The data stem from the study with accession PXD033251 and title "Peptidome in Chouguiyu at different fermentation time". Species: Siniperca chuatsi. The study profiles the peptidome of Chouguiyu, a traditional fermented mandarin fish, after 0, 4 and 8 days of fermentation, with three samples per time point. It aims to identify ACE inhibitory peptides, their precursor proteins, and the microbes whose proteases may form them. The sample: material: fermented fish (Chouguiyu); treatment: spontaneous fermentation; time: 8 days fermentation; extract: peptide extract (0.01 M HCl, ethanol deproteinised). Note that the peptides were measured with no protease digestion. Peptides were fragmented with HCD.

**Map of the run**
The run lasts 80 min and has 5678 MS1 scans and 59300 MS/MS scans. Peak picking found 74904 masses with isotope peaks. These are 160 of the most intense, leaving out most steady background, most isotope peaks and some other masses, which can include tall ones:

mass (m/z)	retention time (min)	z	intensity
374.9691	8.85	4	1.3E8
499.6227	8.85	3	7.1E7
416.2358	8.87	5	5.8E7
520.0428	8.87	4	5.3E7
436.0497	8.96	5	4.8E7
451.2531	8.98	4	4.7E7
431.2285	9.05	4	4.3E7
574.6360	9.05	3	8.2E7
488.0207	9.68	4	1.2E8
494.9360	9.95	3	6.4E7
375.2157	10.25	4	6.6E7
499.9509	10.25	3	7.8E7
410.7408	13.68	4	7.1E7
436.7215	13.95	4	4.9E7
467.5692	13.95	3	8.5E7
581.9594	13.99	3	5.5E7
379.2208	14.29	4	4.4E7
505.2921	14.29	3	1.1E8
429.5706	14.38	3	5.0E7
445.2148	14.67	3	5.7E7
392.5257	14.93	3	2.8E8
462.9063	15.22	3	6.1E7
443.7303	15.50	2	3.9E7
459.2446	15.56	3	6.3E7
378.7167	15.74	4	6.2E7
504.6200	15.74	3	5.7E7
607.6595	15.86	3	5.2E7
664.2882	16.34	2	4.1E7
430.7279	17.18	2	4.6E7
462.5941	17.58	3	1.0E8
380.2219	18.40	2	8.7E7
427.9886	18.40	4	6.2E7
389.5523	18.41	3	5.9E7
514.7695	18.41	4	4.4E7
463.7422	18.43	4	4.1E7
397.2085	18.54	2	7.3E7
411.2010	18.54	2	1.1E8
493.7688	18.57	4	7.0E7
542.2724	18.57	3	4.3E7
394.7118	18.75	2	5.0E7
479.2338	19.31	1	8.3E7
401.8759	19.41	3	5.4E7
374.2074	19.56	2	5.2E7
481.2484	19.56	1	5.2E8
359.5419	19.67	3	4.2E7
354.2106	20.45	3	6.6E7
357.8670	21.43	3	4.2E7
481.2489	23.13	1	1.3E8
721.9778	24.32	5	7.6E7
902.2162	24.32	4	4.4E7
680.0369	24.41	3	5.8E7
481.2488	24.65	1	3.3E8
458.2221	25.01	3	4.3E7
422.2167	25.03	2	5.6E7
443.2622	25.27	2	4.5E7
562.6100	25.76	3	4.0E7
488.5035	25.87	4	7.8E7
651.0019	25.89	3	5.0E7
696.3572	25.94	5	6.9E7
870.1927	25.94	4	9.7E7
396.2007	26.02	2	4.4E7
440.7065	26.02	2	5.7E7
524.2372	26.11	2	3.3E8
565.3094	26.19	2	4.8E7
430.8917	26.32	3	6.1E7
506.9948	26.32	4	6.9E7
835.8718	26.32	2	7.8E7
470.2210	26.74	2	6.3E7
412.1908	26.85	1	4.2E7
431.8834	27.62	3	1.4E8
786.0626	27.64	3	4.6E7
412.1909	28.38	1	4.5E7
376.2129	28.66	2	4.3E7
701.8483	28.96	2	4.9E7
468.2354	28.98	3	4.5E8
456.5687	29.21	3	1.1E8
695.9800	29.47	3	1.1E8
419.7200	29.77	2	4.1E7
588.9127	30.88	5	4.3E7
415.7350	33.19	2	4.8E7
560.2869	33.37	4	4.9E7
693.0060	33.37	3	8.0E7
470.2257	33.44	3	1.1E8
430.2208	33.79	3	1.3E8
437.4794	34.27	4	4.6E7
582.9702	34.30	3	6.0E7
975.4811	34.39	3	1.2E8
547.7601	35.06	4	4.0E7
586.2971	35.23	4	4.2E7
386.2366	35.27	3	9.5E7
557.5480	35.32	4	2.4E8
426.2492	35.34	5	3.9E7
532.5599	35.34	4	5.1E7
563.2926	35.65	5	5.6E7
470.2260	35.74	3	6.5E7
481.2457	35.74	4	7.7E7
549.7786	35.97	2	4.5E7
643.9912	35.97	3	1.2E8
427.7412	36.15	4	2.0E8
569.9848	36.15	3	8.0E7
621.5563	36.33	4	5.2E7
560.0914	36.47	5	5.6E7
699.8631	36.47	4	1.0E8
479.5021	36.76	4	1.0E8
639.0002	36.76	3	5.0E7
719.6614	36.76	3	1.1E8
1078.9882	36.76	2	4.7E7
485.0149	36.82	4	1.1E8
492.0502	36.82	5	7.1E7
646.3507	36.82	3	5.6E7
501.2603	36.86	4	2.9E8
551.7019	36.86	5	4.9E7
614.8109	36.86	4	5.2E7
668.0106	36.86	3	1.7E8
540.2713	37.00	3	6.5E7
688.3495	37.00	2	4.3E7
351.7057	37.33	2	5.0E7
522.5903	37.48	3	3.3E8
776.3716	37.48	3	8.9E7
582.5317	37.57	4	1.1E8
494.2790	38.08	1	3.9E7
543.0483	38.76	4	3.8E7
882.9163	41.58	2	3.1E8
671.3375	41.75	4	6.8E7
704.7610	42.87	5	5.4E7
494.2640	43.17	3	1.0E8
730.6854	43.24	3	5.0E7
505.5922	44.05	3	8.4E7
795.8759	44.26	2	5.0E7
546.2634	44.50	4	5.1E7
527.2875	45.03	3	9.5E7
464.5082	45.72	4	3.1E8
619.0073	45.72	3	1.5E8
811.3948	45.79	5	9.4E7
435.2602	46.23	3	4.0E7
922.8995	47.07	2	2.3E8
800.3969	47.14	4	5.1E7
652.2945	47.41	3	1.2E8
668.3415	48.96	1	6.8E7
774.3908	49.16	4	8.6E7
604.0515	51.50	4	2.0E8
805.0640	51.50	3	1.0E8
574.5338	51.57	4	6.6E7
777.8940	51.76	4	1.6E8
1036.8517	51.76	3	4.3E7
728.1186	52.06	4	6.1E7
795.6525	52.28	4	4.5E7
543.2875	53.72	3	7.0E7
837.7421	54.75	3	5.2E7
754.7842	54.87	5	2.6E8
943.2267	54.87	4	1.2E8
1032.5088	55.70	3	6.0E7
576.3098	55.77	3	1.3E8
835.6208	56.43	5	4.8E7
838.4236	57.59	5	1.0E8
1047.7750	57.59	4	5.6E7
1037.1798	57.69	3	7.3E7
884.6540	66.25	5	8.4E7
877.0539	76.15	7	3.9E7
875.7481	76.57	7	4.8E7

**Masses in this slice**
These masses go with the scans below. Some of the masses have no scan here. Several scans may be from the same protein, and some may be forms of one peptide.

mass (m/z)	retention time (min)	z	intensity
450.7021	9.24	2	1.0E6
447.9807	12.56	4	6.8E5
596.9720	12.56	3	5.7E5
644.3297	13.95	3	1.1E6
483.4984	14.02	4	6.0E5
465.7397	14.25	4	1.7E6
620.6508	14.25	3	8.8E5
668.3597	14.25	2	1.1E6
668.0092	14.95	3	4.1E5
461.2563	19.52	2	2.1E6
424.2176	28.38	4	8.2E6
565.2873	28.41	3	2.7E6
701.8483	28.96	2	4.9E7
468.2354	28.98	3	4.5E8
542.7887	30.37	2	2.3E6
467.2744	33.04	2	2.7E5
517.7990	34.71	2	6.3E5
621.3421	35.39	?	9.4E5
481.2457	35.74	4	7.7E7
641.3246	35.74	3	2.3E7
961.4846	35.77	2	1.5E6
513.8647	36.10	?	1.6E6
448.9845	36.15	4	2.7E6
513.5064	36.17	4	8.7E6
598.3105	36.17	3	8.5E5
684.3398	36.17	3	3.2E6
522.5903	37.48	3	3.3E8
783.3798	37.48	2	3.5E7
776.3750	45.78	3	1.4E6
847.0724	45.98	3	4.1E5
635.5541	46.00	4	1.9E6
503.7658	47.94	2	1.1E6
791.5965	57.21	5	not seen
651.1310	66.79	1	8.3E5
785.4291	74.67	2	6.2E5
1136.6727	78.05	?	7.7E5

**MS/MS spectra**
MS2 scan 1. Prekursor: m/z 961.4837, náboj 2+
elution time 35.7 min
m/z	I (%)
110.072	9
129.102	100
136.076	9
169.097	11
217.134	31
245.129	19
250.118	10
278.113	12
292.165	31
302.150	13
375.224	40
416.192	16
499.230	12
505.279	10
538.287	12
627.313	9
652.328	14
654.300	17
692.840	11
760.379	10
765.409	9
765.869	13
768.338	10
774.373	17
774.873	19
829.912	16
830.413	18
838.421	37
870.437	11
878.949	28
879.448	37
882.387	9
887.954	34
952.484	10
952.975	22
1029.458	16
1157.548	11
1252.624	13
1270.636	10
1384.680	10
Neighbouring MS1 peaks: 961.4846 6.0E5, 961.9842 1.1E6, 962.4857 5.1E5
Suggested sequence: PFGNTHNNFKLNYKVE 0.99
Protein: creatine kinase (C7ASM1, Siniperca chuatsi)
Interpreted peaks: 110.07 (imm H); 136.08 (imm Y); 217.13 (a2); 245.13 (b2); 250.12 (int(NY-CO)); 278.11 (int(NY)); 292.17 (int(YK)); 302.15 (b3); 375.22 (y3); 416.19 (b4); 499.23 (b5-H2O); 505.28 (int(NYKV)); 538.29 (y4); 627.31 (b11-NH3++); 652.33 (y5); 654.30 (b6); 692.84 (b12++); 765.41 (y6); 765.87 (b13-NH3++); 768.34 (b7); 774.37 (b13++); 774.87 (b13++ iso1); 829.91 (b14-NH3++); 830.41 (y14-H2O++); 838.42 (b14++); 878.95 (b15-H2O++); 879.45 (b15-NH3++); 882.39 (b8); 887.95 (b15++); 952.48 (prec-H2O++); 952.98 (prec-NH3++); 1029.46 (b9); 1157.55 (b10); 1252.62 (b11-H2O); 1270.64 (b11); 1384.68 (b12)

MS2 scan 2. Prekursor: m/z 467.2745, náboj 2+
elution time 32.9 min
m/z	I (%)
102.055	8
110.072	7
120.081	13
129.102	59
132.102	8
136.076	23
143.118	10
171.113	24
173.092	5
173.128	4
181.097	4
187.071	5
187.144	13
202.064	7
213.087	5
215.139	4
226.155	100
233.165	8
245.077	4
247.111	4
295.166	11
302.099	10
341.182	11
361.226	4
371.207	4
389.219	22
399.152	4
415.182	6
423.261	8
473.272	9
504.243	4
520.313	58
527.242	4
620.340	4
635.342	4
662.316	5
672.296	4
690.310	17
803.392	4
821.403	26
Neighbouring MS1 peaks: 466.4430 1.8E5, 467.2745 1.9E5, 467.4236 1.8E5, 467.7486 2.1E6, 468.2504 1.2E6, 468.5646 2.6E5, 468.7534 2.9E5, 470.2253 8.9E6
Suggested sequence: LTVFPQTK 0.60
Protein: Alpha-hemoglobin A (A0EM53, Siniperca chuatsi), if the peptide is right
Interpreted peaks: 120.08 (imm F); 129.10 (y1-H2O); 187.14 (a2); 215.14 (b2); 473.27 (y4); 620.34 (y5)

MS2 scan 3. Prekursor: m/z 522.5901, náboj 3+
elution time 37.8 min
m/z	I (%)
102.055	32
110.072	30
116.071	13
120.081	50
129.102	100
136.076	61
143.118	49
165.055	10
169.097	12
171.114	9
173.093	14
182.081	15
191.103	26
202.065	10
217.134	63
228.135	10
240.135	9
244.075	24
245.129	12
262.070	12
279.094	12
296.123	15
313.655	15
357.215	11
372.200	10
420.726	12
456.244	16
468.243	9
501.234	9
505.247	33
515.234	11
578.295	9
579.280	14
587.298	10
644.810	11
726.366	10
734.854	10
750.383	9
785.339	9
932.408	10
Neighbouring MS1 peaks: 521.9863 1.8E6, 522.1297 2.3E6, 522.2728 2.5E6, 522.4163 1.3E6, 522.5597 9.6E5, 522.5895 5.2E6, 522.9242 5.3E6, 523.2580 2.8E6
Relative to scan 1, the neutral mass is about 356.20 Da lighter. Shared peaks include scan 1's b2. Shifted by that mass: scan 1's y4 to 182.08 (y1 here), y5 to 296.12 (y2 here).
Suggested sequence: PFGNTHNNFKLNY 0.99
Protein: creatine kinase (C7ASM1, Siniperca chuatsi)
Interpreted peaks: 110.07 (imm H); 120.08 (imm F); 136.08 (imm Y); 182.08 (y1); 217.13 (a2); 245.13 (b2); 279.09 (y2-NH3); 296.12 (y2); 515.23 (b9++); 579.28 (b10++); 734.85 (y12++)

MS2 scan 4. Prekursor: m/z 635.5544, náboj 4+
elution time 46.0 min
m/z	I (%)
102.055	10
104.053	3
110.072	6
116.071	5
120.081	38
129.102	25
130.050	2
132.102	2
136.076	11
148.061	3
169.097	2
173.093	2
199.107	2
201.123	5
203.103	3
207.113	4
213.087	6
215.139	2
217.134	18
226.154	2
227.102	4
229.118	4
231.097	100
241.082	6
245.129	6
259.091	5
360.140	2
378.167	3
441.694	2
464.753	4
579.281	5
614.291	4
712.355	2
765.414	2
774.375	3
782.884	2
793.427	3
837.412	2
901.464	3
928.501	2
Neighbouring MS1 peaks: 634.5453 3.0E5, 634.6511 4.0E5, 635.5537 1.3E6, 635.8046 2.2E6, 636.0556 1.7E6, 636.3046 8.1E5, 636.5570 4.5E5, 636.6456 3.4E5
Suggested sequence: PFGNTHNNFKLNYKVEEEFPD 0.90
Protein: creatine kinase (C7ASM1, Siniperca chuatsi)
Interpreted peaks: 102.06 (imm E); 110.07 (imm H); 120.08 (imm F); 136.08 (imm Y); 201.12 (int(VE-CO)); 213.09 (y2-H2O); 217.13 (a2); 229.12 (int(VE)); 231.10 (y2); 241.08 (int(EE-H2O)); 245.13 (b2); 259.09 (int(EE)); 378.17 (y3); 441.69 (b8++); 579.28 (b10++); 774.38 (b13++)

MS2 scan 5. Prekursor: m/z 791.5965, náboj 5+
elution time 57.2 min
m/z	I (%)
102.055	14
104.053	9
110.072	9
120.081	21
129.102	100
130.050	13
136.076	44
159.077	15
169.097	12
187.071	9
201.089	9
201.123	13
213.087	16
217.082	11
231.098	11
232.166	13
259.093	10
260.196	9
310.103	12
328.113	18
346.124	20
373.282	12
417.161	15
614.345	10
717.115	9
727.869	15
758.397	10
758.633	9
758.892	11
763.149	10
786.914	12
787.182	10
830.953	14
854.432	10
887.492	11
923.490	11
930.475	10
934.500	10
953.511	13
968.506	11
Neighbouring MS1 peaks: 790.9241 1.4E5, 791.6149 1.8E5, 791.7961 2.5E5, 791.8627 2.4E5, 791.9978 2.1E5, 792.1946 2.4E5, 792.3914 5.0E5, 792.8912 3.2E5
Suggested sequence: no reliable match

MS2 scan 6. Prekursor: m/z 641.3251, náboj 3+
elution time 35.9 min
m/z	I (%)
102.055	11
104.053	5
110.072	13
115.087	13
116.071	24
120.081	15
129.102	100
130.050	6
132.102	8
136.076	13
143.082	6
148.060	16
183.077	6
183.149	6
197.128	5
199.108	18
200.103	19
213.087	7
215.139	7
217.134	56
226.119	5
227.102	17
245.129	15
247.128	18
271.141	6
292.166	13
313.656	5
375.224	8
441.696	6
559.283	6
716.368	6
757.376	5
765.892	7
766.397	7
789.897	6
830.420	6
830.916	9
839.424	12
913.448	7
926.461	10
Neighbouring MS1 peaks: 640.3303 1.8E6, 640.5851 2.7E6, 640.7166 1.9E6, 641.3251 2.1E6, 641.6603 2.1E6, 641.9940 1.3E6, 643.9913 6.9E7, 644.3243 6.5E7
Suggested sequence: PFGNTHNNFKLNYKVE 0.90
Protein: creatine kinase (C7ASM1, Siniperca chuatsi)
Interpreted peaks: 102.06 (imm E); 110.07 (imm H); 120.08 (imm F); 130.05 (y1-H2O); 136.08 (imm Y); 148.06 (y1); 217.13 (a2); 245.13 (b2); 247.13 (y2); 375.22 (y3); 441.70 (b8++); 830.42 (y14-H2O++); 830.92 (y14-NH3++); 839.42 (y14++)

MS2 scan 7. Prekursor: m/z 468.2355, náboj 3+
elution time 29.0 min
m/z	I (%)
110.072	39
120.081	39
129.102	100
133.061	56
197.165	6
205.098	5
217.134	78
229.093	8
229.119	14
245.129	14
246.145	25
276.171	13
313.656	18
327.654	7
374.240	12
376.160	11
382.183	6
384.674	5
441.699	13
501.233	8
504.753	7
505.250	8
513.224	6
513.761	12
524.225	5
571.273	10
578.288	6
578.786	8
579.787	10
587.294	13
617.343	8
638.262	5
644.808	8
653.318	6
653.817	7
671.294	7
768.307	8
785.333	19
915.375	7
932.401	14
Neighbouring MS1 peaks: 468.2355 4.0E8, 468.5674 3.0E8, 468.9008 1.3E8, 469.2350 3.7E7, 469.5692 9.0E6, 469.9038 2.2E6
Relative to scan 3, the neutral mass is about 163.06 Da lighter. Recurring here: scan 3's b2. Shifted by that mass, divided by the ion's charge: that scan's y2 to 133.06 (y1 here), y12++ to 653.32 (y11++ here).
Suggested sequence: PFGNTHNNFKLN 0.99
Protein: creatine kinase (C7ASM1, Siniperca chuatsi)
Interpreted peaks: 110.07 (imm H); 120.08 (imm F); 133.06 (y1); 205.10 (int(FG)); 217.13 (a2); 229.09 (int(NN)); 229.12 (y2-NH3); 245.13 (b2); 246.15 (y2); 276.17 (int(FK)); 327.65 (b6++); 374.24 (y3); 376.16 (b7-NH3++); 384.67 (b7++); 441.70 (b8++); 513.22 (int(HNNF)); 571.27 (y10-NH3++); 579.79 (y10++); 644.81 (y11-NH3++); 653.32 (y11++); 653.82 (y11++ iso1)

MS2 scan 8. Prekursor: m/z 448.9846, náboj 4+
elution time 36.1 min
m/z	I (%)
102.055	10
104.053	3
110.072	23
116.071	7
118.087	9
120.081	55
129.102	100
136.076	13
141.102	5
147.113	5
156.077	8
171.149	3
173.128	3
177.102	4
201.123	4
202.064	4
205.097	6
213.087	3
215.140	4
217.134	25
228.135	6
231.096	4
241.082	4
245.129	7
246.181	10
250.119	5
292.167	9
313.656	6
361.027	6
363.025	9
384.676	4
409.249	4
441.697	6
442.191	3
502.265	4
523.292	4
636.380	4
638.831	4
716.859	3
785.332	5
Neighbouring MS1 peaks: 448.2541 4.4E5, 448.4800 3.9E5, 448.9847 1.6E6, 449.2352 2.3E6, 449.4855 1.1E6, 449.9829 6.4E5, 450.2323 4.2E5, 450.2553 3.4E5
Against scan 1, this peptide measures about 129.04 Da lighter. The peaks in common include that scan's b2. Shifted by that mass: scan 1's y3 to 246.18 (y2 here), y4 to 409.25 (y3 here), y5 to 523.29 (y4 here), y6 to 636.38 (y5 here).
Suggested sequence: PFGNTHNNFKLNYKV 0.99
Protein: creatine kinase (C7ASM1, Siniperca chuatsi)
Interpreted peaks: 110.07 (imm H); 118.09 (y1); 120.08 (imm F); 136.08 (imm Y); 177.10 (int(FG-CO)); 205.10 (int(FG)); 217.13 (a2); 228.14 (int(LN)); 245.13 (b2); 246.18 (y2); 292.17 (int(YK)); 384.68 (b7++); 409.25 (y3); 441.70 (b8++); 523.29 (y4); 636.38 (y5)

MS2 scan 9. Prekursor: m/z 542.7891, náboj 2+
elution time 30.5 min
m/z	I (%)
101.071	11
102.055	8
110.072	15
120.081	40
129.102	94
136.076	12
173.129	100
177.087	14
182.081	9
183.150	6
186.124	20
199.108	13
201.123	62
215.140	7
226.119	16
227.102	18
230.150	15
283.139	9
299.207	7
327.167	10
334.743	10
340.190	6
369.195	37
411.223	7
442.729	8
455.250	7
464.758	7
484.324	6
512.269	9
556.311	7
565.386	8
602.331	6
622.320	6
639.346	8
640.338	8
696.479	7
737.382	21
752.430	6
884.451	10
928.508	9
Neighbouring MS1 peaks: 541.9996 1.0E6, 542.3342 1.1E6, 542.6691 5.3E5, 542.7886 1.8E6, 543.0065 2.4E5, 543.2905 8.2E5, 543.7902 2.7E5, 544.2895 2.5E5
Suggested sequence: TVFPQTKTY 0.99
Protein: Alpha-hemoglobin A (A0EM53, Siniperca chuatsi)
Interpreted peaks: 101.07 (imm Q); 120.08 (imm F); 136.08 (imm Y); 173.13 (a2); 182.08 (y1); 201.12 (b2); 226.12 (int(PQ)); 230.15 (int(TK)); 327.17 (int(PQT)); 369.20 (y6++); 411.22 (y3); 442.73 (y7++); 512.27 (y4); 556.31 (int(PQTKT)); 622.32 (y5-H2O); 737.38 (y6); 884.45 (y7)
Likely co-fragmented peptide: KAVGKVIPELNGKLTG (3+), giving 177.09 (y2); 299.21 (b3); 484.32 (b5); 696.48 (b7); 928.51 (y9)

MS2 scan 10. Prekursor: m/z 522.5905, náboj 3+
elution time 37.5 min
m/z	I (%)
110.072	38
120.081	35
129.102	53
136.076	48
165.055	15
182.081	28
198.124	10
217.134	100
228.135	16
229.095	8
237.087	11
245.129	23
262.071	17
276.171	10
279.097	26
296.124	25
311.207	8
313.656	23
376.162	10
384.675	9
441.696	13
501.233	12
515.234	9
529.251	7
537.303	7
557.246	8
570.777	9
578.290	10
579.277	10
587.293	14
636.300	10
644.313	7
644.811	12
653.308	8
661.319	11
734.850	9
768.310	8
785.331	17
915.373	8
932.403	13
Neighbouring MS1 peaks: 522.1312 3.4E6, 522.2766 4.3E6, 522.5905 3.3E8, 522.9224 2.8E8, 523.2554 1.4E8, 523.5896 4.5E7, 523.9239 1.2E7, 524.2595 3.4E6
The same precursor as scan 3 and at about the same time. Recurring here: scan 3's b2, b9++, b10++, y1, y2 and y12++.
Suggested sequence: PFGNTHNNFKLNY 0.99
Protein: creatine kinase (C7ASM1, Siniperca chuatsi)
Interpreted peaks: 110.07 (imm H); 120.08 (imm F); 136.08 (imm Y); 182.08 (y1); 217.13 (a2); 228.14 (int(LN)); 229.10 (int(NN)); 245.13 (b2); 276.17 (int(FK)); 279.10 (y2-NH3); 296.12 (y2); 376.16 (b7-NH3++); 384.68 (b7++); 441.70 (b8++); 515.23 (b9++); 537.30 (y4); 579.28 (b10++); 661.32 (y11++); 734.85 (y12++)

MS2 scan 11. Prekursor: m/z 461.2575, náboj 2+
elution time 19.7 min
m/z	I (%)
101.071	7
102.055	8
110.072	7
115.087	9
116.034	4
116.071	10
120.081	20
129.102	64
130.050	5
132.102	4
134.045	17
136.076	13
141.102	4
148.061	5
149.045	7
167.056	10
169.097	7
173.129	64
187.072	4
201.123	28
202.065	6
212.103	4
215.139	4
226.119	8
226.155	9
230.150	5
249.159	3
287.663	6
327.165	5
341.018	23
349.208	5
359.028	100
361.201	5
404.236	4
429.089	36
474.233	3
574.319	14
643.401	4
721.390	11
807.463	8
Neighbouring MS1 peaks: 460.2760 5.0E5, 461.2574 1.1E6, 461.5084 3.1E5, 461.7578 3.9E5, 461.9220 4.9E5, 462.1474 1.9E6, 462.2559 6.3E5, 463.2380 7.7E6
Against scan 9, this peptide measures about 163.06 Da lighter. Recurring here: that scan's b2. Shifted by that mass, divided by the ion's charge: scan 9's y4 to 349.21 (y3 here), y6 to 574.32 (y5 here), y6++ to 287.66 (y5++ here), y7 to 721.39 (y6 here), y7++ to 361.20 (y6++ here).
Suggested sequence: TVFPQTKT 0.60
Protein: Alpha-hemoglobin A (A0EM53, Siniperca chuatsi), if the peptide is right
Interpreted peaks: 101.07 (imm Q); 102.06 (y1-H2O); 120.08 (imm F); 173.13 (a2); 201.12 (b2); 230.15 (y2-H2O); 287.66 (y5++); 327.17 (int(PQT)); 349.21 (y3); 361.20 (y6++); 474.23 (int(FPQT)); 574.32 (y5); 721.39 (y6)

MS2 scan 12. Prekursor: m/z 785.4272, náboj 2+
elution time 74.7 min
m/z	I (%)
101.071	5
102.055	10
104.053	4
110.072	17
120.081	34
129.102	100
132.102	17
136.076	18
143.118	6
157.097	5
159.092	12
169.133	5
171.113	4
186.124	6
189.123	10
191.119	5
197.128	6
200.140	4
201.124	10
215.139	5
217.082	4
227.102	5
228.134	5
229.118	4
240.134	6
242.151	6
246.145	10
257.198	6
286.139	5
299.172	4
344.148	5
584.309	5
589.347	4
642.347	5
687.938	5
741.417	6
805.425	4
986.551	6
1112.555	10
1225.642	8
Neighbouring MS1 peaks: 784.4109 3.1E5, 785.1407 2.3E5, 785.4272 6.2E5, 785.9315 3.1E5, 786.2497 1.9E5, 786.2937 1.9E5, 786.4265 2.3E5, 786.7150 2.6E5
Suggested sequence: GAIGDAVGKIDDLVGGL 0.99
Protein: Alpha-hemoglobin A (A0EM53, Siniperca chuatsi)
Interpreted peaks: 101.07 (a2); 132.10 (y1); 171.11 (y2-H2O); 189.12 (y2); 228.13 (y3-H2O); 242.15 (b3); 246.15 (y3); 286.14 (int(IGD)); 299.17 (b4); 344.15 (int(IDD)); 584.31 (b7); 986.55 (y10); 1112.56 (b12); 1225.64 (b13)

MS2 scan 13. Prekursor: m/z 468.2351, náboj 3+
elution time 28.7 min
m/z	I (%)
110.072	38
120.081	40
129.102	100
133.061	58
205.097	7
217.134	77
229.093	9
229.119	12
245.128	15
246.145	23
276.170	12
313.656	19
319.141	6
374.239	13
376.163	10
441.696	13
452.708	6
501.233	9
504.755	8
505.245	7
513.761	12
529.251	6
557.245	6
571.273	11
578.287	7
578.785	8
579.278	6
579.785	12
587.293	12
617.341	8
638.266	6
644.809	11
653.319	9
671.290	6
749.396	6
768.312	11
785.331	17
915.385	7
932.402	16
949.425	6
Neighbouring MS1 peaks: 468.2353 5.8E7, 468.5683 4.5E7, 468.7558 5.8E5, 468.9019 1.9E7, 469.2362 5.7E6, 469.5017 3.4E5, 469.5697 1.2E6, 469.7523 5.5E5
Same precursor as scan 7 and at about the same time. Shared peaks include scan 7's b2, b8++, y1, y2, y3, y10++ and y11++.
Suggested sequence: PFGNTHNNFKLN 0.99
Protein: creatine kinase (C7ASM1, Siniperca chuatsi)
Interpreted peaks: 110.07 (imm H); 120.08 (imm F); 133.06 (y1); 205.10 (int(FG)); 217.13 (a2); 229.09 (int(NN)); 229.12 (y2-NH3); 245.13 (b2); 246.15 (y2); 276.17 (int(FK)); 319.14 (b6-NH3++); 374.24 (y3); 376.16 (b7-NH3++); 441.70 (b8++); 571.27 (y10-NH3++); 579.28 (b10++); 579.79 (y10++); 644.81 (y11-NH3++); 653.32 (y11++); 749.40 (y6)

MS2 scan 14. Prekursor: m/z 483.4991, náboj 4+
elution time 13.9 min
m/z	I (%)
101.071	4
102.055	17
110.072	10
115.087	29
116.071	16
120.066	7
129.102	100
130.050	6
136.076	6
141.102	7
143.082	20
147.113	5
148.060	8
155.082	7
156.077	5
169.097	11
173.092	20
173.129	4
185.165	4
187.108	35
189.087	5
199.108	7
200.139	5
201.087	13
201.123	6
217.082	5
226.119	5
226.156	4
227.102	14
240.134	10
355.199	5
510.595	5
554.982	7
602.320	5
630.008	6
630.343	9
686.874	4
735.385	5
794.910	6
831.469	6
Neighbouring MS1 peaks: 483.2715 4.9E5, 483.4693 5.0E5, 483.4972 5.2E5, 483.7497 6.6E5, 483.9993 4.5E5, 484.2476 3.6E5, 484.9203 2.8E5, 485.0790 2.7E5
Suggested sequence: AAAESEGNKPSADKVKEVT 0.60
Protein: [histone H3]-lysine(4) N-trimethyltransferase (W0M2F7, Siniperca chuatsi), if the peptide is right
Interpreted peaks: 102.06 (y1-H2O); 115.09 (a2); 120.07 (y1); 143.08 (b2); 201.12 (y2-H2O); 686.87 (y13++); 794.91 (y15++)

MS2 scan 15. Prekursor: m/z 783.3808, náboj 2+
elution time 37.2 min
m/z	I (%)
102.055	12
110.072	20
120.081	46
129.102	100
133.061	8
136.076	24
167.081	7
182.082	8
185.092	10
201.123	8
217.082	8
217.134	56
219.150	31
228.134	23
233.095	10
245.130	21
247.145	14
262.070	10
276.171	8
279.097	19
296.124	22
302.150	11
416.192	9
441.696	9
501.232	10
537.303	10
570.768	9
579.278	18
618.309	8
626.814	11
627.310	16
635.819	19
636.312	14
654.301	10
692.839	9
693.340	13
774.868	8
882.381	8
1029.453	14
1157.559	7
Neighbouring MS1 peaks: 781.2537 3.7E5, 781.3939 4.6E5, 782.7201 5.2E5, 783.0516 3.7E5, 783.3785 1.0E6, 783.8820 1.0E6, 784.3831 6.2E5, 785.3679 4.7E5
Same neutral mass as scan 3, at another charge. Shared peaks include that scan's b2, b10++, y1 and y2.
Suggested sequence: PFGNTHNNFKLNY 0.99
Protein: creatine kinase (C7ASM1, Siniperca chuatsi)
Interpreted peaks: 110.07 (imm H); 120.08 (imm F); 136.08 (imm Y); 182.08 (y1); 217.13 (a2); 228.13 (int(LN)); 245.13 (b2); 276.17 (int(FK)); 279.10 (y2-NH3); 296.12 (y2); 302.15 (b3); 416.19 (b4); 441.70 (b8++); 537.30 (y4); 570.77 (b10-NH3++); 579.28 (b10++); 626.81 (b11-H2O++); 627.31 (b11-NH3++); 635.82 (b11++); 654.30 (b6); 692.84 (b12++); 693.34 (b12++ iso1); 774.87 (prec-NH3++); 882.38 (b8); 1029.45 (b9); 1157.56 (b10)

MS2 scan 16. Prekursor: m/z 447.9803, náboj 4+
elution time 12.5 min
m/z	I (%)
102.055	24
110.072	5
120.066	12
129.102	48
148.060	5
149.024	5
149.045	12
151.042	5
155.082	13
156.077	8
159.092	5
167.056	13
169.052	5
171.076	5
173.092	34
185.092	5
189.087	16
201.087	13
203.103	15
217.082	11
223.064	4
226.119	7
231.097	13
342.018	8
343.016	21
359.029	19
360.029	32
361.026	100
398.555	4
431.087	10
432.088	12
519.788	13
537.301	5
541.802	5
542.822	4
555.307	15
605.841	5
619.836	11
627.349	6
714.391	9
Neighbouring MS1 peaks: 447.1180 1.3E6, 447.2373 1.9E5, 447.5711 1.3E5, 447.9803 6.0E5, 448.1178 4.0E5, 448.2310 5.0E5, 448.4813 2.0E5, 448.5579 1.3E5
Suggested sequence: AESEGNKPSADKVKEVT 0.60
Protein: [histone H3]-lysine(4) N-trimethyltransferase (W0M2F7, Siniperca chuatsi), if the peptide is right
Interpreted peaks: 102.06 (y1-H2O); 120.07 (y1); 173.09 (a2); 201.09 (b2); 537.30 (y10++)

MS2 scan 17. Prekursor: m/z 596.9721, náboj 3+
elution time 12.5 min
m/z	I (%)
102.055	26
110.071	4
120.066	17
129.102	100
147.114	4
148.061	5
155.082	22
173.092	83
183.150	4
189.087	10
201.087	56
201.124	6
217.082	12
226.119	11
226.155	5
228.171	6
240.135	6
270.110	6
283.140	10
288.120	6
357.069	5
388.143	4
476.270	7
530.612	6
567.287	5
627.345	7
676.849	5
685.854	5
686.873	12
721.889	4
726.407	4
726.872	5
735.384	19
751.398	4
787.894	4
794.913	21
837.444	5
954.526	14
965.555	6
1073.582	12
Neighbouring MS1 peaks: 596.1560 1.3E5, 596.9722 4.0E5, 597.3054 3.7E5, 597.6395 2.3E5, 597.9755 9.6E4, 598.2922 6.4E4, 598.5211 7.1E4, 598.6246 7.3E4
Suggested sequence: AESEGNKPSADKVKEVT 0.90
Protein: [histone H3]-lysine(4) N-trimethyltransferase (W0M2F7, Siniperca chuatsi)
Interpreted peaks: 102.06 (y1-H2O); 120.07 (y1); 173.09 (a2); 189.09 (int(ES-CO)); 201.09 (b2); 201.12 (y2-H2O); 217.08 (int(ES)); 226.16 (int(KP)); 228.17 (int(KV)); 270.11 (b3-H2O); 288.12 (b3); 388.14 (int(SEGN)); 476.27 (y4); 686.87 (y13++); 751.40 (y14++); 794.91 (y15++); 1073.58 (y10)

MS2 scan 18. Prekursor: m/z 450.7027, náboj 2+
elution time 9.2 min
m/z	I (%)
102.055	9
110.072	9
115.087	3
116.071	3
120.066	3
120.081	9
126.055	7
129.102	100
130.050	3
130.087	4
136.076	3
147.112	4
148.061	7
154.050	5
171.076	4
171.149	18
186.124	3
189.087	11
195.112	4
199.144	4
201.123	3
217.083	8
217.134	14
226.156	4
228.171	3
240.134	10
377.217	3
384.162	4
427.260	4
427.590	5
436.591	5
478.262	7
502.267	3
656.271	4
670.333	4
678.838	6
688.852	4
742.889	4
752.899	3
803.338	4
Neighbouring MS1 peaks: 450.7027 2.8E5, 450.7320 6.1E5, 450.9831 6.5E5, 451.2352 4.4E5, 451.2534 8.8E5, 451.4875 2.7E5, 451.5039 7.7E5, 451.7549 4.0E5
Suggested sequence: PFGNTHNN 0.45
Protein: creatine kinase (C7ASM1, Siniperca chuatsi), if the peptide is right
Interpreted peaks: 110.07 (imm H); 120.08 (imm F); 217.13 (a2); 384.16 (y3); 656.27 (y6); 803.34 (y7)

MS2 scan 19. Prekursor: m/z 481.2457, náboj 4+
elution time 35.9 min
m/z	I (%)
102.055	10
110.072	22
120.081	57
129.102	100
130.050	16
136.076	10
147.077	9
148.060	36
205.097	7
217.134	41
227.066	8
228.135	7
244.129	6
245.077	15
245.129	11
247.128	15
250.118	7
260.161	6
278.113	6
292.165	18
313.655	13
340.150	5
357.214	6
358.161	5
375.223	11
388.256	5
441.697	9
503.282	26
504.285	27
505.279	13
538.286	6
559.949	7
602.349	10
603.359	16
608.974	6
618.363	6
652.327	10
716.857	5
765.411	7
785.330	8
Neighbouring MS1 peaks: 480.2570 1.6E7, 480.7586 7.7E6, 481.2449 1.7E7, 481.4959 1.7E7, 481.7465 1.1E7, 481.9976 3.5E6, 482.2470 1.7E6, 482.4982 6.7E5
The same neutral mass as scan 6, at another charge and at about the same time. The peaks in common include scan 6's b2, b8++, y1, y2 and y3.
Suggested sequence: PFGNTHNNFKLNYKVE 0.99
Protein: creatine kinase (C7ASM1, Siniperca chuatsi)
Interpreted peaks: 102.06 (imm E); 110.07 (imm H); 120.08 (imm F); 130.05 (y1-H2O); 136.08 (imm Y); 148.06 (y1); 205.10 (int(FG)); 217.13 (a2); 228.14 (int(LN)); 245.13 (b2); 247.13 (y2); 250.12 (int(NY-CO)); 278.11 (int(NY)); 292.17 (int(YK)); 357.21 (y3-H2O); 375.22 (y3); 441.70 (b8++); 505.28 (int(NYKV)); 538.29 (y4); 559.95 (y14+++); 608.97 (y15+++); 652.33 (y5); 765.41 (y6)

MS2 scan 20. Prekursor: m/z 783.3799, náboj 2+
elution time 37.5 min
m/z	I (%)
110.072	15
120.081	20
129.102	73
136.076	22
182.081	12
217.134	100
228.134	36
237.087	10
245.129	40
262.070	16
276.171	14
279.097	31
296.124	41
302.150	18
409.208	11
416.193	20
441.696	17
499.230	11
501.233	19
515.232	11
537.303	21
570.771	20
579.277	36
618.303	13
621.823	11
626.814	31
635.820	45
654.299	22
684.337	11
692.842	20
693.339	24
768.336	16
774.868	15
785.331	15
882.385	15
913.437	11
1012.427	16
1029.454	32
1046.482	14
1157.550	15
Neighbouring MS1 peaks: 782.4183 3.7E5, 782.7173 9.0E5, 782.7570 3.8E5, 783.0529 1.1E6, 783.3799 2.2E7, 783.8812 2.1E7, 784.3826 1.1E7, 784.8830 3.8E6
Same precursor as scan 15 and at about the same time. Recurring here: scan 15's b9, b10, b10++, b11++, b12++, y1, y2 and y4.
Suggested sequence: PFGNTHNNFKLNY 0.99
Protein: creatine kinase (C7ASM1, Siniperca chuatsi)
Interpreted peaks: 110.07 (imm H); 120.08 (imm F); 136.08 (imm Y); 182.08 (y1); 217.13 (a2); 228.13 (int(LN)); 245.13 (b2); 276.17 (int(FK)); 279.10 (y2-NH3); 296.12 (y2); 302.15 (b3); 409.21 (y3); 416.19 (b4); 441.70 (b8++); 499.23 (b5-H2O); 515.23 (b9++); 537.30 (y4); 570.77 (b10-NH3++); 579.28 (b10++); 626.81 (b11-H2O++); 635.82 (b11++); 654.30 (b6); 692.84 (b12++); 693.34 (b12++ iso1); 768.34 (b7); 774.87 (prec-NH3++); 882.39 (b8); 1012.43 (b9-NH3); 1029.45 (b9); 1157.55 (b10)

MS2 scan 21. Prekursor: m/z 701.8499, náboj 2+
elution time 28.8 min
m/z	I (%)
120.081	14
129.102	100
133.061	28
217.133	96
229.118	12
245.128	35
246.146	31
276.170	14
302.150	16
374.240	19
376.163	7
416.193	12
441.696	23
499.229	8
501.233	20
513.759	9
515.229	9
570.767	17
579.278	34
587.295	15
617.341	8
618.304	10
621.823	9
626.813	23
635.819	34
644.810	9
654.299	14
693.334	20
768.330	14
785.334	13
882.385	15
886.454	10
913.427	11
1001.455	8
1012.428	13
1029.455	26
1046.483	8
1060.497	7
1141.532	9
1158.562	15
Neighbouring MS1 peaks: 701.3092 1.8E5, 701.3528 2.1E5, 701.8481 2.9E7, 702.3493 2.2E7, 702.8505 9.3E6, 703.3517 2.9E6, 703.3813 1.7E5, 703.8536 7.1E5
The same neutral mass as scan 7, at another charge and at about the same time. The peaks in common include scan 7's b2, b8++, y1, y2 and y3.
Suggested sequence: PFGNTHNNFKLN 0.99
Protein: creatine kinase (C7ASM1, Siniperca chuatsi)
Interpreted peaks: 120.08 (imm F); 133.06 (y1); 217.13 (a2); 229.12 (y2-NH3); 245.13 (b2); 246.15 (y2); 276.17 (int(FK)); 302.15 (b3); 374.24 (y3); 376.16 (b7-NH3++); 416.19 (b4); 441.70 (b8++); 499.23 (b5-H2O); 515.23 (b9++); 570.77 (b10-NH3++); 579.28 (b10++); 626.81 (b11-H2O++); 635.82 (b11++); 644.81 (y11-NH3++); 654.30 (b6); 693.33 (prec-NH3++); 882.39 (b8); 886.45 (y7); 1001.46 (a9); 1012.43 (b9-NH3); 1029.46 (b9); 1141.53 (y10-NH3); 1158.56 (y10)

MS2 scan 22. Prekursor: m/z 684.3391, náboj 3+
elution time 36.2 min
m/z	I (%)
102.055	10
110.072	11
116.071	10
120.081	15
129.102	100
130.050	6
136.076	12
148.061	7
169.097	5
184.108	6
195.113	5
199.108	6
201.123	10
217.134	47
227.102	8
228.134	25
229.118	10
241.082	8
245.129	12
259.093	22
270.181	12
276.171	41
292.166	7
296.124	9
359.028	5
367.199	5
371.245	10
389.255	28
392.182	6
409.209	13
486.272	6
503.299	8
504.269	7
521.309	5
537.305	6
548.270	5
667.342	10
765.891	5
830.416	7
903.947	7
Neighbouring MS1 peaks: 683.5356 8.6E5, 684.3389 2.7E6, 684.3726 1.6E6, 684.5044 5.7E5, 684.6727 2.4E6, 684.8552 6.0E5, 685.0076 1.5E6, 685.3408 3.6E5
Relative to scan 19, this peptide measures about 129.04 Da heavier. Shared peaks include scan 19's b2 and y1. Moved by the same mass: scan 19's y3 to 504.27 (y4 here), y4 to 667.34 (y5 here).
Suggested sequence: PFGNTHNNFKLNYKVEE 0.90
Protein: creatine kinase (C7ASM1, Siniperca chuatsi)
Interpreted peaks: 102.06 (imm E); 110.07 (imm H); 120.08 (imm F); 130.05 (y1-H2O); 136.08 (imm Y); 148.06 (y1); 217.13 (a2); 245.13 (b2); 259.09 (y2-H2O); 389.26 (int(FKL)); 503.30 (int(NFKL)); 504.27 (y4); 667.34 (y5); 903.95 (y15++)

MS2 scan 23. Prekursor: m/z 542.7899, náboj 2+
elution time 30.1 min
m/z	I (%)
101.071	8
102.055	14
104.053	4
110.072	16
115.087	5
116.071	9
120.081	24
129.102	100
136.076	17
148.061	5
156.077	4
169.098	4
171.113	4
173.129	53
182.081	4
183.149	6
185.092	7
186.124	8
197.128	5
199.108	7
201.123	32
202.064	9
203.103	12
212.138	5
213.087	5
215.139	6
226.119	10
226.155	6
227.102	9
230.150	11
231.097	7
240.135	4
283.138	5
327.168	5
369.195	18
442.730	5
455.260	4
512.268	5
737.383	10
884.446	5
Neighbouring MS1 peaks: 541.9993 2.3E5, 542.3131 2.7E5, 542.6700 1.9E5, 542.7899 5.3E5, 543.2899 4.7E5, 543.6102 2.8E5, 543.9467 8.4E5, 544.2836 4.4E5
The same precursor as scan 9 and at about the same time. The peaks in common include scan 9's b2, y1, y4, y6, y6++, y7 and y7++.
Suggested sequence: TVFPQTKTY 0.98
Protein: Alpha-hemoglobin A (A0EM53, Siniperca chuatsi)
Interpreted peaks: 101.07 (imm Q); 120.08 (imm F); 136.08 (imm Y); 173.13 (a2); 182.08 (y1); 201.12 (b2); 327.17 (int(PQT)); 369.20 (y6++); 442.73 (y7++); 455.26 (int(PQTK)); 512.27 (y4); 737.38 (y6); 884.45 (y7)

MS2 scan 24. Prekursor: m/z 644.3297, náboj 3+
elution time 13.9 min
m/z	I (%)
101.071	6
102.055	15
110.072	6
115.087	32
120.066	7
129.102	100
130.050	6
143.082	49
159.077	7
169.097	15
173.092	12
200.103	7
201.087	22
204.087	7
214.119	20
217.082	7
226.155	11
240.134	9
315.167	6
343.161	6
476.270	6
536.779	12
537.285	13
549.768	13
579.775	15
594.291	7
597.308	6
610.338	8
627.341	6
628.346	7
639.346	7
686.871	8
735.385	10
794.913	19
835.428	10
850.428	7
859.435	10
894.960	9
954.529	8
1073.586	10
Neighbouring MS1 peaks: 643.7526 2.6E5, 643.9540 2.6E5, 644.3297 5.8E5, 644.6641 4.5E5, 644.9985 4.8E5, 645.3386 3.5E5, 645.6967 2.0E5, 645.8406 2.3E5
Compared with scan 17, this peptide measures about 142.07 Da heavier. The peaks in common include scan 17's y1, y4, y10, y13++ and y15++. Shifted by that mass: scan 17's b2 to 343.16 (b4 here).
Suggested sequence: AAAESEGNKPSADKVKEVT 0.90
Protein: [histone H3]-lysine(4) N-trimethyltransferase (W0M2F7, Siniperca chuatsi)
Interpreted peaks: 102.06 (y1-H2O); 115.09 (a2); 120.07 (y1); 143.08 (b2); 214.12 (b3); 315.17 (a4); 343.16 (b4); 476.27 (y4); 686.87 (y13++); 794.91 (y15++); 850.43 (y16-H2O++); 859.44 (y16++); 894.96 (y17++); 1073.59 (y10)

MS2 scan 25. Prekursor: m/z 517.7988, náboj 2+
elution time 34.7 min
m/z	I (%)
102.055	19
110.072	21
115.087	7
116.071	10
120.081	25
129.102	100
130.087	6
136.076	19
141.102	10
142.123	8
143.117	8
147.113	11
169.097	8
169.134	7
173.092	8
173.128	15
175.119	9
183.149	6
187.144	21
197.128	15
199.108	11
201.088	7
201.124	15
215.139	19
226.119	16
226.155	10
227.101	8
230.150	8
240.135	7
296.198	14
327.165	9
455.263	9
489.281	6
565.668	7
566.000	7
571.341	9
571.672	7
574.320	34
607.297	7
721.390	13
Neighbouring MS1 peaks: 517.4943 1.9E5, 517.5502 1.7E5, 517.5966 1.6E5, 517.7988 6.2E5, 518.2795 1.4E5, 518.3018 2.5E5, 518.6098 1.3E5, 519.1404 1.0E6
Suggested sequence: LTVFPQTKT 0.90
Protein: Alpha-hemoglobin A (A0EM53, Siniperca chuatsi)
Interpreted peaks: 102.06 (y1-H2O); 120.08 (imm F); 187.14 (a2); 197.13 (b2-H2O); 215.14 (b2); 230.15 (y2-H2O); 296.20 (b3-H2O); 327.17 (int(PQT)); 455.26 (int(PQTK)); 574.32 (y5); 721.39 (y6)

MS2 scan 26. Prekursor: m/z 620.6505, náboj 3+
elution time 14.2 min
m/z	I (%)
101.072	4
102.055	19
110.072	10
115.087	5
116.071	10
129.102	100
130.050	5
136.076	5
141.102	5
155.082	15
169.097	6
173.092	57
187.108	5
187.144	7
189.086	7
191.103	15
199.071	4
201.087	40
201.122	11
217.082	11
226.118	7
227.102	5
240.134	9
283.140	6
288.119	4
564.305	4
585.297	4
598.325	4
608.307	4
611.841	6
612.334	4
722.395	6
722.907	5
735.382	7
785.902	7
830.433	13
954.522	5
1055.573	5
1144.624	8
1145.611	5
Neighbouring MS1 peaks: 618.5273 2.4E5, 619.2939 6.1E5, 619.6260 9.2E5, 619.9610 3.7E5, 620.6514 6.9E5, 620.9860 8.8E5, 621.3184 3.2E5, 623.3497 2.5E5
Against scan 17, the neutral mass is about 71.04 Da heavier. The peaks in common include scan 17's b2 and b3. Shifted by that mass, divided by the ion's charge: scan 17's y1 to 191.10 (y2 here), y10 to 1144.62 (y11 here), y13++ to 722.40 (y14++ here), y15++ to 830.43 (y16++ here).
Suggested sequence: AESEGNKPSADKVKEVTA 0.90
Protein: [histone H3]-lysine(4) N-trimethyltransferase (W0M2F7, Siniperca chuatsi)
Interpreted peaks: 102.06 (imm E); 173.09 (a2); 191.10 (y2); 201.09 (b2); 288.12 (b3); 564.31 (y11-NH3++); 722.40 (y14++); 830.43 (y16++); 1144.62 (y11)

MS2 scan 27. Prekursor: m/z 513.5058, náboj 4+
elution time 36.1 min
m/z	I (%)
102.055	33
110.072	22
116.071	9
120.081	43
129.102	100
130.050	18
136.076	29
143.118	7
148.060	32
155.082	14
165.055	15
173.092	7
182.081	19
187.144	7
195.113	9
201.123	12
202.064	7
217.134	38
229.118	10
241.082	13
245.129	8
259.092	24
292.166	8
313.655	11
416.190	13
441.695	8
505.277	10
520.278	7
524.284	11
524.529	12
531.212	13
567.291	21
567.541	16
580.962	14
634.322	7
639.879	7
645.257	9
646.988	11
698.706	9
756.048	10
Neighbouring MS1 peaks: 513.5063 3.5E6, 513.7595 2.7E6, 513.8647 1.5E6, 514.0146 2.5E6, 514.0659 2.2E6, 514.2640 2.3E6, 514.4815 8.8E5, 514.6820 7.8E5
Against scan 19, the neutral mass is about 129.04 Da heavier. Recurring here: scan 19's b2, b8++ and y1.
Suggested sequence: PFGNTHNNFKLNYKVEE 0.90
Protein: creatine kinase (C7ASM1, Siniperca chuatsi)
Interpreted peaks: 102.06 (imm E); 110.07 (imm H); 120.08 (imm F); 130.05 (y1-H2O); 136.08 (imm Y); 148.06 (y1); 217.13 (a2); 245.13 (b2); 259.09 (y2-H2O); 416.19 (b4); 441.70 (b8++); 505.28 (int(NYKV)); 520.28 (int(YKVE))

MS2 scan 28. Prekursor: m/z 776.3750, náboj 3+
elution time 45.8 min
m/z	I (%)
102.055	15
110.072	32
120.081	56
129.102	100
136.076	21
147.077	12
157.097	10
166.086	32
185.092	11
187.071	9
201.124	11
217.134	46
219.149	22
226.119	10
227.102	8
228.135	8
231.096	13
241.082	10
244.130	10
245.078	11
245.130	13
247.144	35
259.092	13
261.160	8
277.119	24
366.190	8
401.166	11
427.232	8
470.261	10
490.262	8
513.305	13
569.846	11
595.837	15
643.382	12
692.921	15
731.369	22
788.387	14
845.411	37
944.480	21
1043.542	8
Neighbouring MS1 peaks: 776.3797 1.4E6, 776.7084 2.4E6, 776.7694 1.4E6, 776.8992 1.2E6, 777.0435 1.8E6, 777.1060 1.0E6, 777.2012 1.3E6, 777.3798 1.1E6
Suggested sequence: PFGNTHNNFKLNYKVEEEF 0.60
Protein: creatine kinase (C7ASM1, Siniperca chuatsi), if the peptide is right
Interpreted peaks: 102.06 (imm E); 110.07 (imm H); 120.08 (imm F); 136.08 (imm Y); 166.09 (y1); 217.13 (a2); 245.13 (b2); 277.12 (y2-H2O)

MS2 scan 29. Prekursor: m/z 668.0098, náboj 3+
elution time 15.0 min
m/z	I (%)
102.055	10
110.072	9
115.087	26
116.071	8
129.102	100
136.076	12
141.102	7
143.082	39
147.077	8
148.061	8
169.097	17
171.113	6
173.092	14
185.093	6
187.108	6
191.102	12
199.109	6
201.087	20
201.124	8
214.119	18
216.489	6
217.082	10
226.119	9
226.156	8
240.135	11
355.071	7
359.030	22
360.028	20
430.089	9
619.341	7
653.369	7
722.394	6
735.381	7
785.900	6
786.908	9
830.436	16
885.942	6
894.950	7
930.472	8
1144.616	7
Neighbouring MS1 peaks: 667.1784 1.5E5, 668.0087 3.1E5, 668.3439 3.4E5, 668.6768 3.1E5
Relative to scan 24, this peptide measures about 71.04 Da heavier. Recurring here: scan 24's b2 and b3. Moved by the same mass, divided by the ion's charge: that scan's y1 to 191.10 (y2 here), y10 to 1144.62 (y11 here), y13++ to 722.39 (y14++ here), y15++ to 830.44 (y16++ here), y16++ to 894.95 (y17++ here).
Suggested sequence: AAAESEGNKPSADKVKEVTA 0.90
Protein: [histone H3]-lysine(4) N-trimethyltransferase (W0M2F7, Siniperca chuatsi)
Interpreted peaks: 102.06 (imm E); 115.09 (a2); 143.08 (b2); 173.09 (y2-H2O); 191.10 (y2); 214.12 (b3); 722.39 (y14++); 786.91 (y15++); 830.44 (y16++); 885.94 (y17-H2O++); 894.95 (y17++); 930.47 (y18++); 1144.62 (y11)

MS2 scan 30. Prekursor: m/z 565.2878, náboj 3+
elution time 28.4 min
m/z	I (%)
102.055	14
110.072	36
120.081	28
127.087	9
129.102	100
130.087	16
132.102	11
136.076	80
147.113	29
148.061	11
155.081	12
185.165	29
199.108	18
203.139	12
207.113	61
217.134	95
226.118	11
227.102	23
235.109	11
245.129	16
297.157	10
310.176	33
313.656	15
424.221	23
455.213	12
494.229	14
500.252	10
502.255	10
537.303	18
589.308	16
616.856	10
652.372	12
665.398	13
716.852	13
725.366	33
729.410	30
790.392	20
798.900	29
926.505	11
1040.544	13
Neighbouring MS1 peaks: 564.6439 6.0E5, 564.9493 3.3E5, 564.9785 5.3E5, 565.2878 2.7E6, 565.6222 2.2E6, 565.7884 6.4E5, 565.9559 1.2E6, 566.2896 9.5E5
Compared with scan 8, the neutral mass is about 99.07 Da lighter. Recurring here: that scan's b2. Moved by the same mass: that scan's y2 to 147.11 (y1 here), y3 to 310.18 (y2 here), y4 to 424.22 (y3 here), y5 to 537.30 (y4 here).
Suggested sequence: PFGNTHNNFKLNYK 0.99
Protein: creatine kinase (C7ASM1, Siniperca chuatsi)
Interpreted peaks: 110.07 (imm H); 120.08 (imm F); 129.10 (y1-H2O); 130.09 (y1-NH3); 136.08 (imm Y); 147.11 (y1); 217.13 (a2); 245.13 (b2); 310.18 (y2); 424.22 (y3); 537.30 (y4); 589.31 (y9++); 665.40 (y5); 716.85 (y12-NH3++); 725.37 (y12++); 790.39 (y13-NH3++); 798.90 (y13++); 926.51 (y7); 1040.54 (y8)

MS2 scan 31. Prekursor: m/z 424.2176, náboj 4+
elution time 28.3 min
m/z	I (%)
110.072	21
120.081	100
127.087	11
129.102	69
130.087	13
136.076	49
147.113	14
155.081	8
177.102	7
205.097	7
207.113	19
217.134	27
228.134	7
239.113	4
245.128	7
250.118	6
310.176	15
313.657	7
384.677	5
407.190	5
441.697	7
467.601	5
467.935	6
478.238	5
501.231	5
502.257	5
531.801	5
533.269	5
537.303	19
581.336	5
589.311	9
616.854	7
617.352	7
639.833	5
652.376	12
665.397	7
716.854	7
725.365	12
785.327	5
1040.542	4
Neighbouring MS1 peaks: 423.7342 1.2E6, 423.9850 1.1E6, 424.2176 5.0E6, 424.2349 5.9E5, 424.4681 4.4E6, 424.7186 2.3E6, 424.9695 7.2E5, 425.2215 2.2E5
The same neutral mass as scan 30, in a different charge state and at about the same time. Recurring here: that scan's b2, y1, y2, y4, y5, y8, y9++ and y12++.
Suggested sequence: PFGNTHNNFKLNYK 0.99
Protein: creatine kinase (C7ASM1, Siniperca chuatsi)
Interpreted peaks: 110.07 (imm H); 120.08 (imm F); 129.10 (y1-H2O); 130.09 (y1-NH3); 136.08 (imm Y); 147.11 (y1); 177.10 (int(FG-CO)); 205.10 (int(FG)); 217.13 (a2); 228.13 (int(LN)); 239.11 (int(TH)); 245.13 (b2); 310.18 (y2); 384.68 (b7++); 407.19 (y3-NH3); 441.70 (b8++); 537.30 (y4); 589.31 (y9++); 639.83 (y10++); 665.40 (y5); 716.85 (y12-NH3++); 725.37 (y12++); 1040.54 (y8)

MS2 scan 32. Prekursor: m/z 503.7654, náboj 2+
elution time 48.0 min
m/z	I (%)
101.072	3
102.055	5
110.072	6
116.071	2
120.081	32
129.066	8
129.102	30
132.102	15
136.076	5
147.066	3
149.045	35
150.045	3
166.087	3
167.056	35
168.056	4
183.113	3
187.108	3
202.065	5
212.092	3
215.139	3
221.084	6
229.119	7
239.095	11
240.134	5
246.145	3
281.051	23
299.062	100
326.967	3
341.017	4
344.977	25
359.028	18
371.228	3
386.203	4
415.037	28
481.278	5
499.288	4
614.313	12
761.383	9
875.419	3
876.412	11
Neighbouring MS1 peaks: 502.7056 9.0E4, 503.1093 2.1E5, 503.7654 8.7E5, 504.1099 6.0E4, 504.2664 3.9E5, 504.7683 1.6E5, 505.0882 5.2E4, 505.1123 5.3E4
Suggested sequence: KLEDFQNL 0.50
Protein: Type I interferon c (IFNc, A0A3Q8E9K1, Siniperca chuatsi), if the peptide is right
Interpreted peaks: 101.07 (imm Q); 102.06 (imm E); 120.08 (imm F); 132.10 (y1); 229.12 (y2-NH3); 246.15 (y2); 371.23 (b3); 761.38 (b6); 875.42 (b7)

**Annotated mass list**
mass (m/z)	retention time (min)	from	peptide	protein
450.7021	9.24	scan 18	PFGNTHNN (only a guess)	creatine kinase (C7ASM1), if the peptide is right
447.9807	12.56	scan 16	AESEGNKPSADKVKEVT (uncertain)	[histone H3]-lysine(4) N-trimethyltransferase (W0M2F7), if the peptide is right
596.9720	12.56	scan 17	AESEGNKPSADKVKEVT	[histone H3]-lysine(4) N-trimethyltransferase (W0M2F7)
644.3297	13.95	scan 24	AAAESEGNKPSADKVKEVT	[histone H3]-lysine(4) N-trimethyltransferase (W0M2F7)
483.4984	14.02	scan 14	AAAESEGNKPSADKVKEVT (uncertain)	[histone H3]-lysine(4) N-trimethyltransferase (W0M2F7), if the peptide is right
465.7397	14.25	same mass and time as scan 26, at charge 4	AESEGNKPSADKVKEVTA	[histone H3]-lysine(4) N-trimethyltransferase (W0M2F7)
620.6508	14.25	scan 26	AESEGNKPSADKVKEVTA	[histone H3]-lysine(4) N-trimethyltransferase (W0M2F7)
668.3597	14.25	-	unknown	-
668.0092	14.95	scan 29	AAAESEGNKPSADKVKEVTA	[histone H3]-lysine(4) N-trimethyltransferase (W0M2F7)
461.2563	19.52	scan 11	TVFPQTKT (uncertain)	Alpha-hemoglobin A (A0EM53), if the peptide is right
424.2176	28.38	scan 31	PFGNTHNNFKLNYK	creatine kinase (C7ASM1)
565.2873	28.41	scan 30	PFGNTHNNFKLNYK	creatine kinase (C7ASM1)
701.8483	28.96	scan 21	PFGNTHNNFKLN	creatine kinase (C7ASM1)
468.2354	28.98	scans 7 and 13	PFGNTHNNFKLN	creatine kinase (C7ASM1)
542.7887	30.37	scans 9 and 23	TVFPQTKTY	Alpha-hemoglobin A (A0EM53)
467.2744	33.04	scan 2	LTVFPQTK (uncertain)	Alpha-hemoglobin A (A0EM53), if the peptide is right
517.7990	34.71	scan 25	LTVFPQTKT	Alpha-hemoglobin A (A0EM53)
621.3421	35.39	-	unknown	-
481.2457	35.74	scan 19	PFGNTHNNFKLNYKVE	creatine kinase (C7ASM1)
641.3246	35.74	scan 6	PFGNTHNNFKLNYKVE	creatine kinase (C7ASM1)
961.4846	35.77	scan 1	PFGNTHNNFKLNYKVE	creatine kinase (C7ASM1)
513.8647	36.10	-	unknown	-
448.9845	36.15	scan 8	PFGNTHNNFKLNYKV	creatine kinase (C7ASM1)
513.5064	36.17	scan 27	PFGNTHNNFKLNYKVEE	creatine kinase (C7ASM1)
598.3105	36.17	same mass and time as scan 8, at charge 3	PFGNTHNNFKLNYKV	creatine kinase (C7ASM1)
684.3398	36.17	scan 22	PFGNTHNNFKLNYKVEE	creatine kinase (C7ASM1)
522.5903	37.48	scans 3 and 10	PFGNTHNNFKLNY	creatine kinase (C7ASM1)
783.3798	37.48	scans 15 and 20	PFGNTHNNFKLNY	creatine kinase (C7ASM1)
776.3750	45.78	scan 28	PFGNTHNNFKLNYKVEEEF (uncertain)	creatine kinase (C7ASM1), if the peptide is right
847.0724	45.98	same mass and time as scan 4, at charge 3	PFGNTHNNFKLNYKVEEEFPD	creatine kinase (C7ASM1)
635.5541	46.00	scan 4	PFGNTHNNFKLNYKVEEEFPD	creatine kinase (C7ASM1)
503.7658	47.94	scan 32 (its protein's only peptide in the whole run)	KLEDFQNL (uncertain)	IFNc, if the peptide is right (rests on one peptide)
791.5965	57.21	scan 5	unknown	-
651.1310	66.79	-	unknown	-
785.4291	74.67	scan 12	GAIGDAVGKIDDLVGGL	Alpha-hemoglobin A (A0EM53)
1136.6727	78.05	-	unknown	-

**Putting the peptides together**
- Scans 1, 3, 4, 6, 7, 8, 10, 13, 15, 19, 20, 21, 22, 27, 30 and 31: 7 peptides of creatine kinase (C7ASM1, Siniperca chuatsi). These scans cover residues 2-22 of its 381 residues. Scans 18 and 28 may belong here too.
- Scans 9, 12, 23 and 25: 3 peptides of Alpha-hemoglobin A (A0EM53, Siniperca chuatsi). These scans cover residues 26-35 and 58-74 of its 105 residues. Scans 2 and 11 may belong here too.
- Scans 17, 24, 26 and 29: 4 peptides of [histone H3]-lysine(4) N-trimethyltransferase (W0M2F7, Siniperca chuatsi). These scans cover residues 290-309 of its 479 residues. Scans 14 and 16 may belong here too.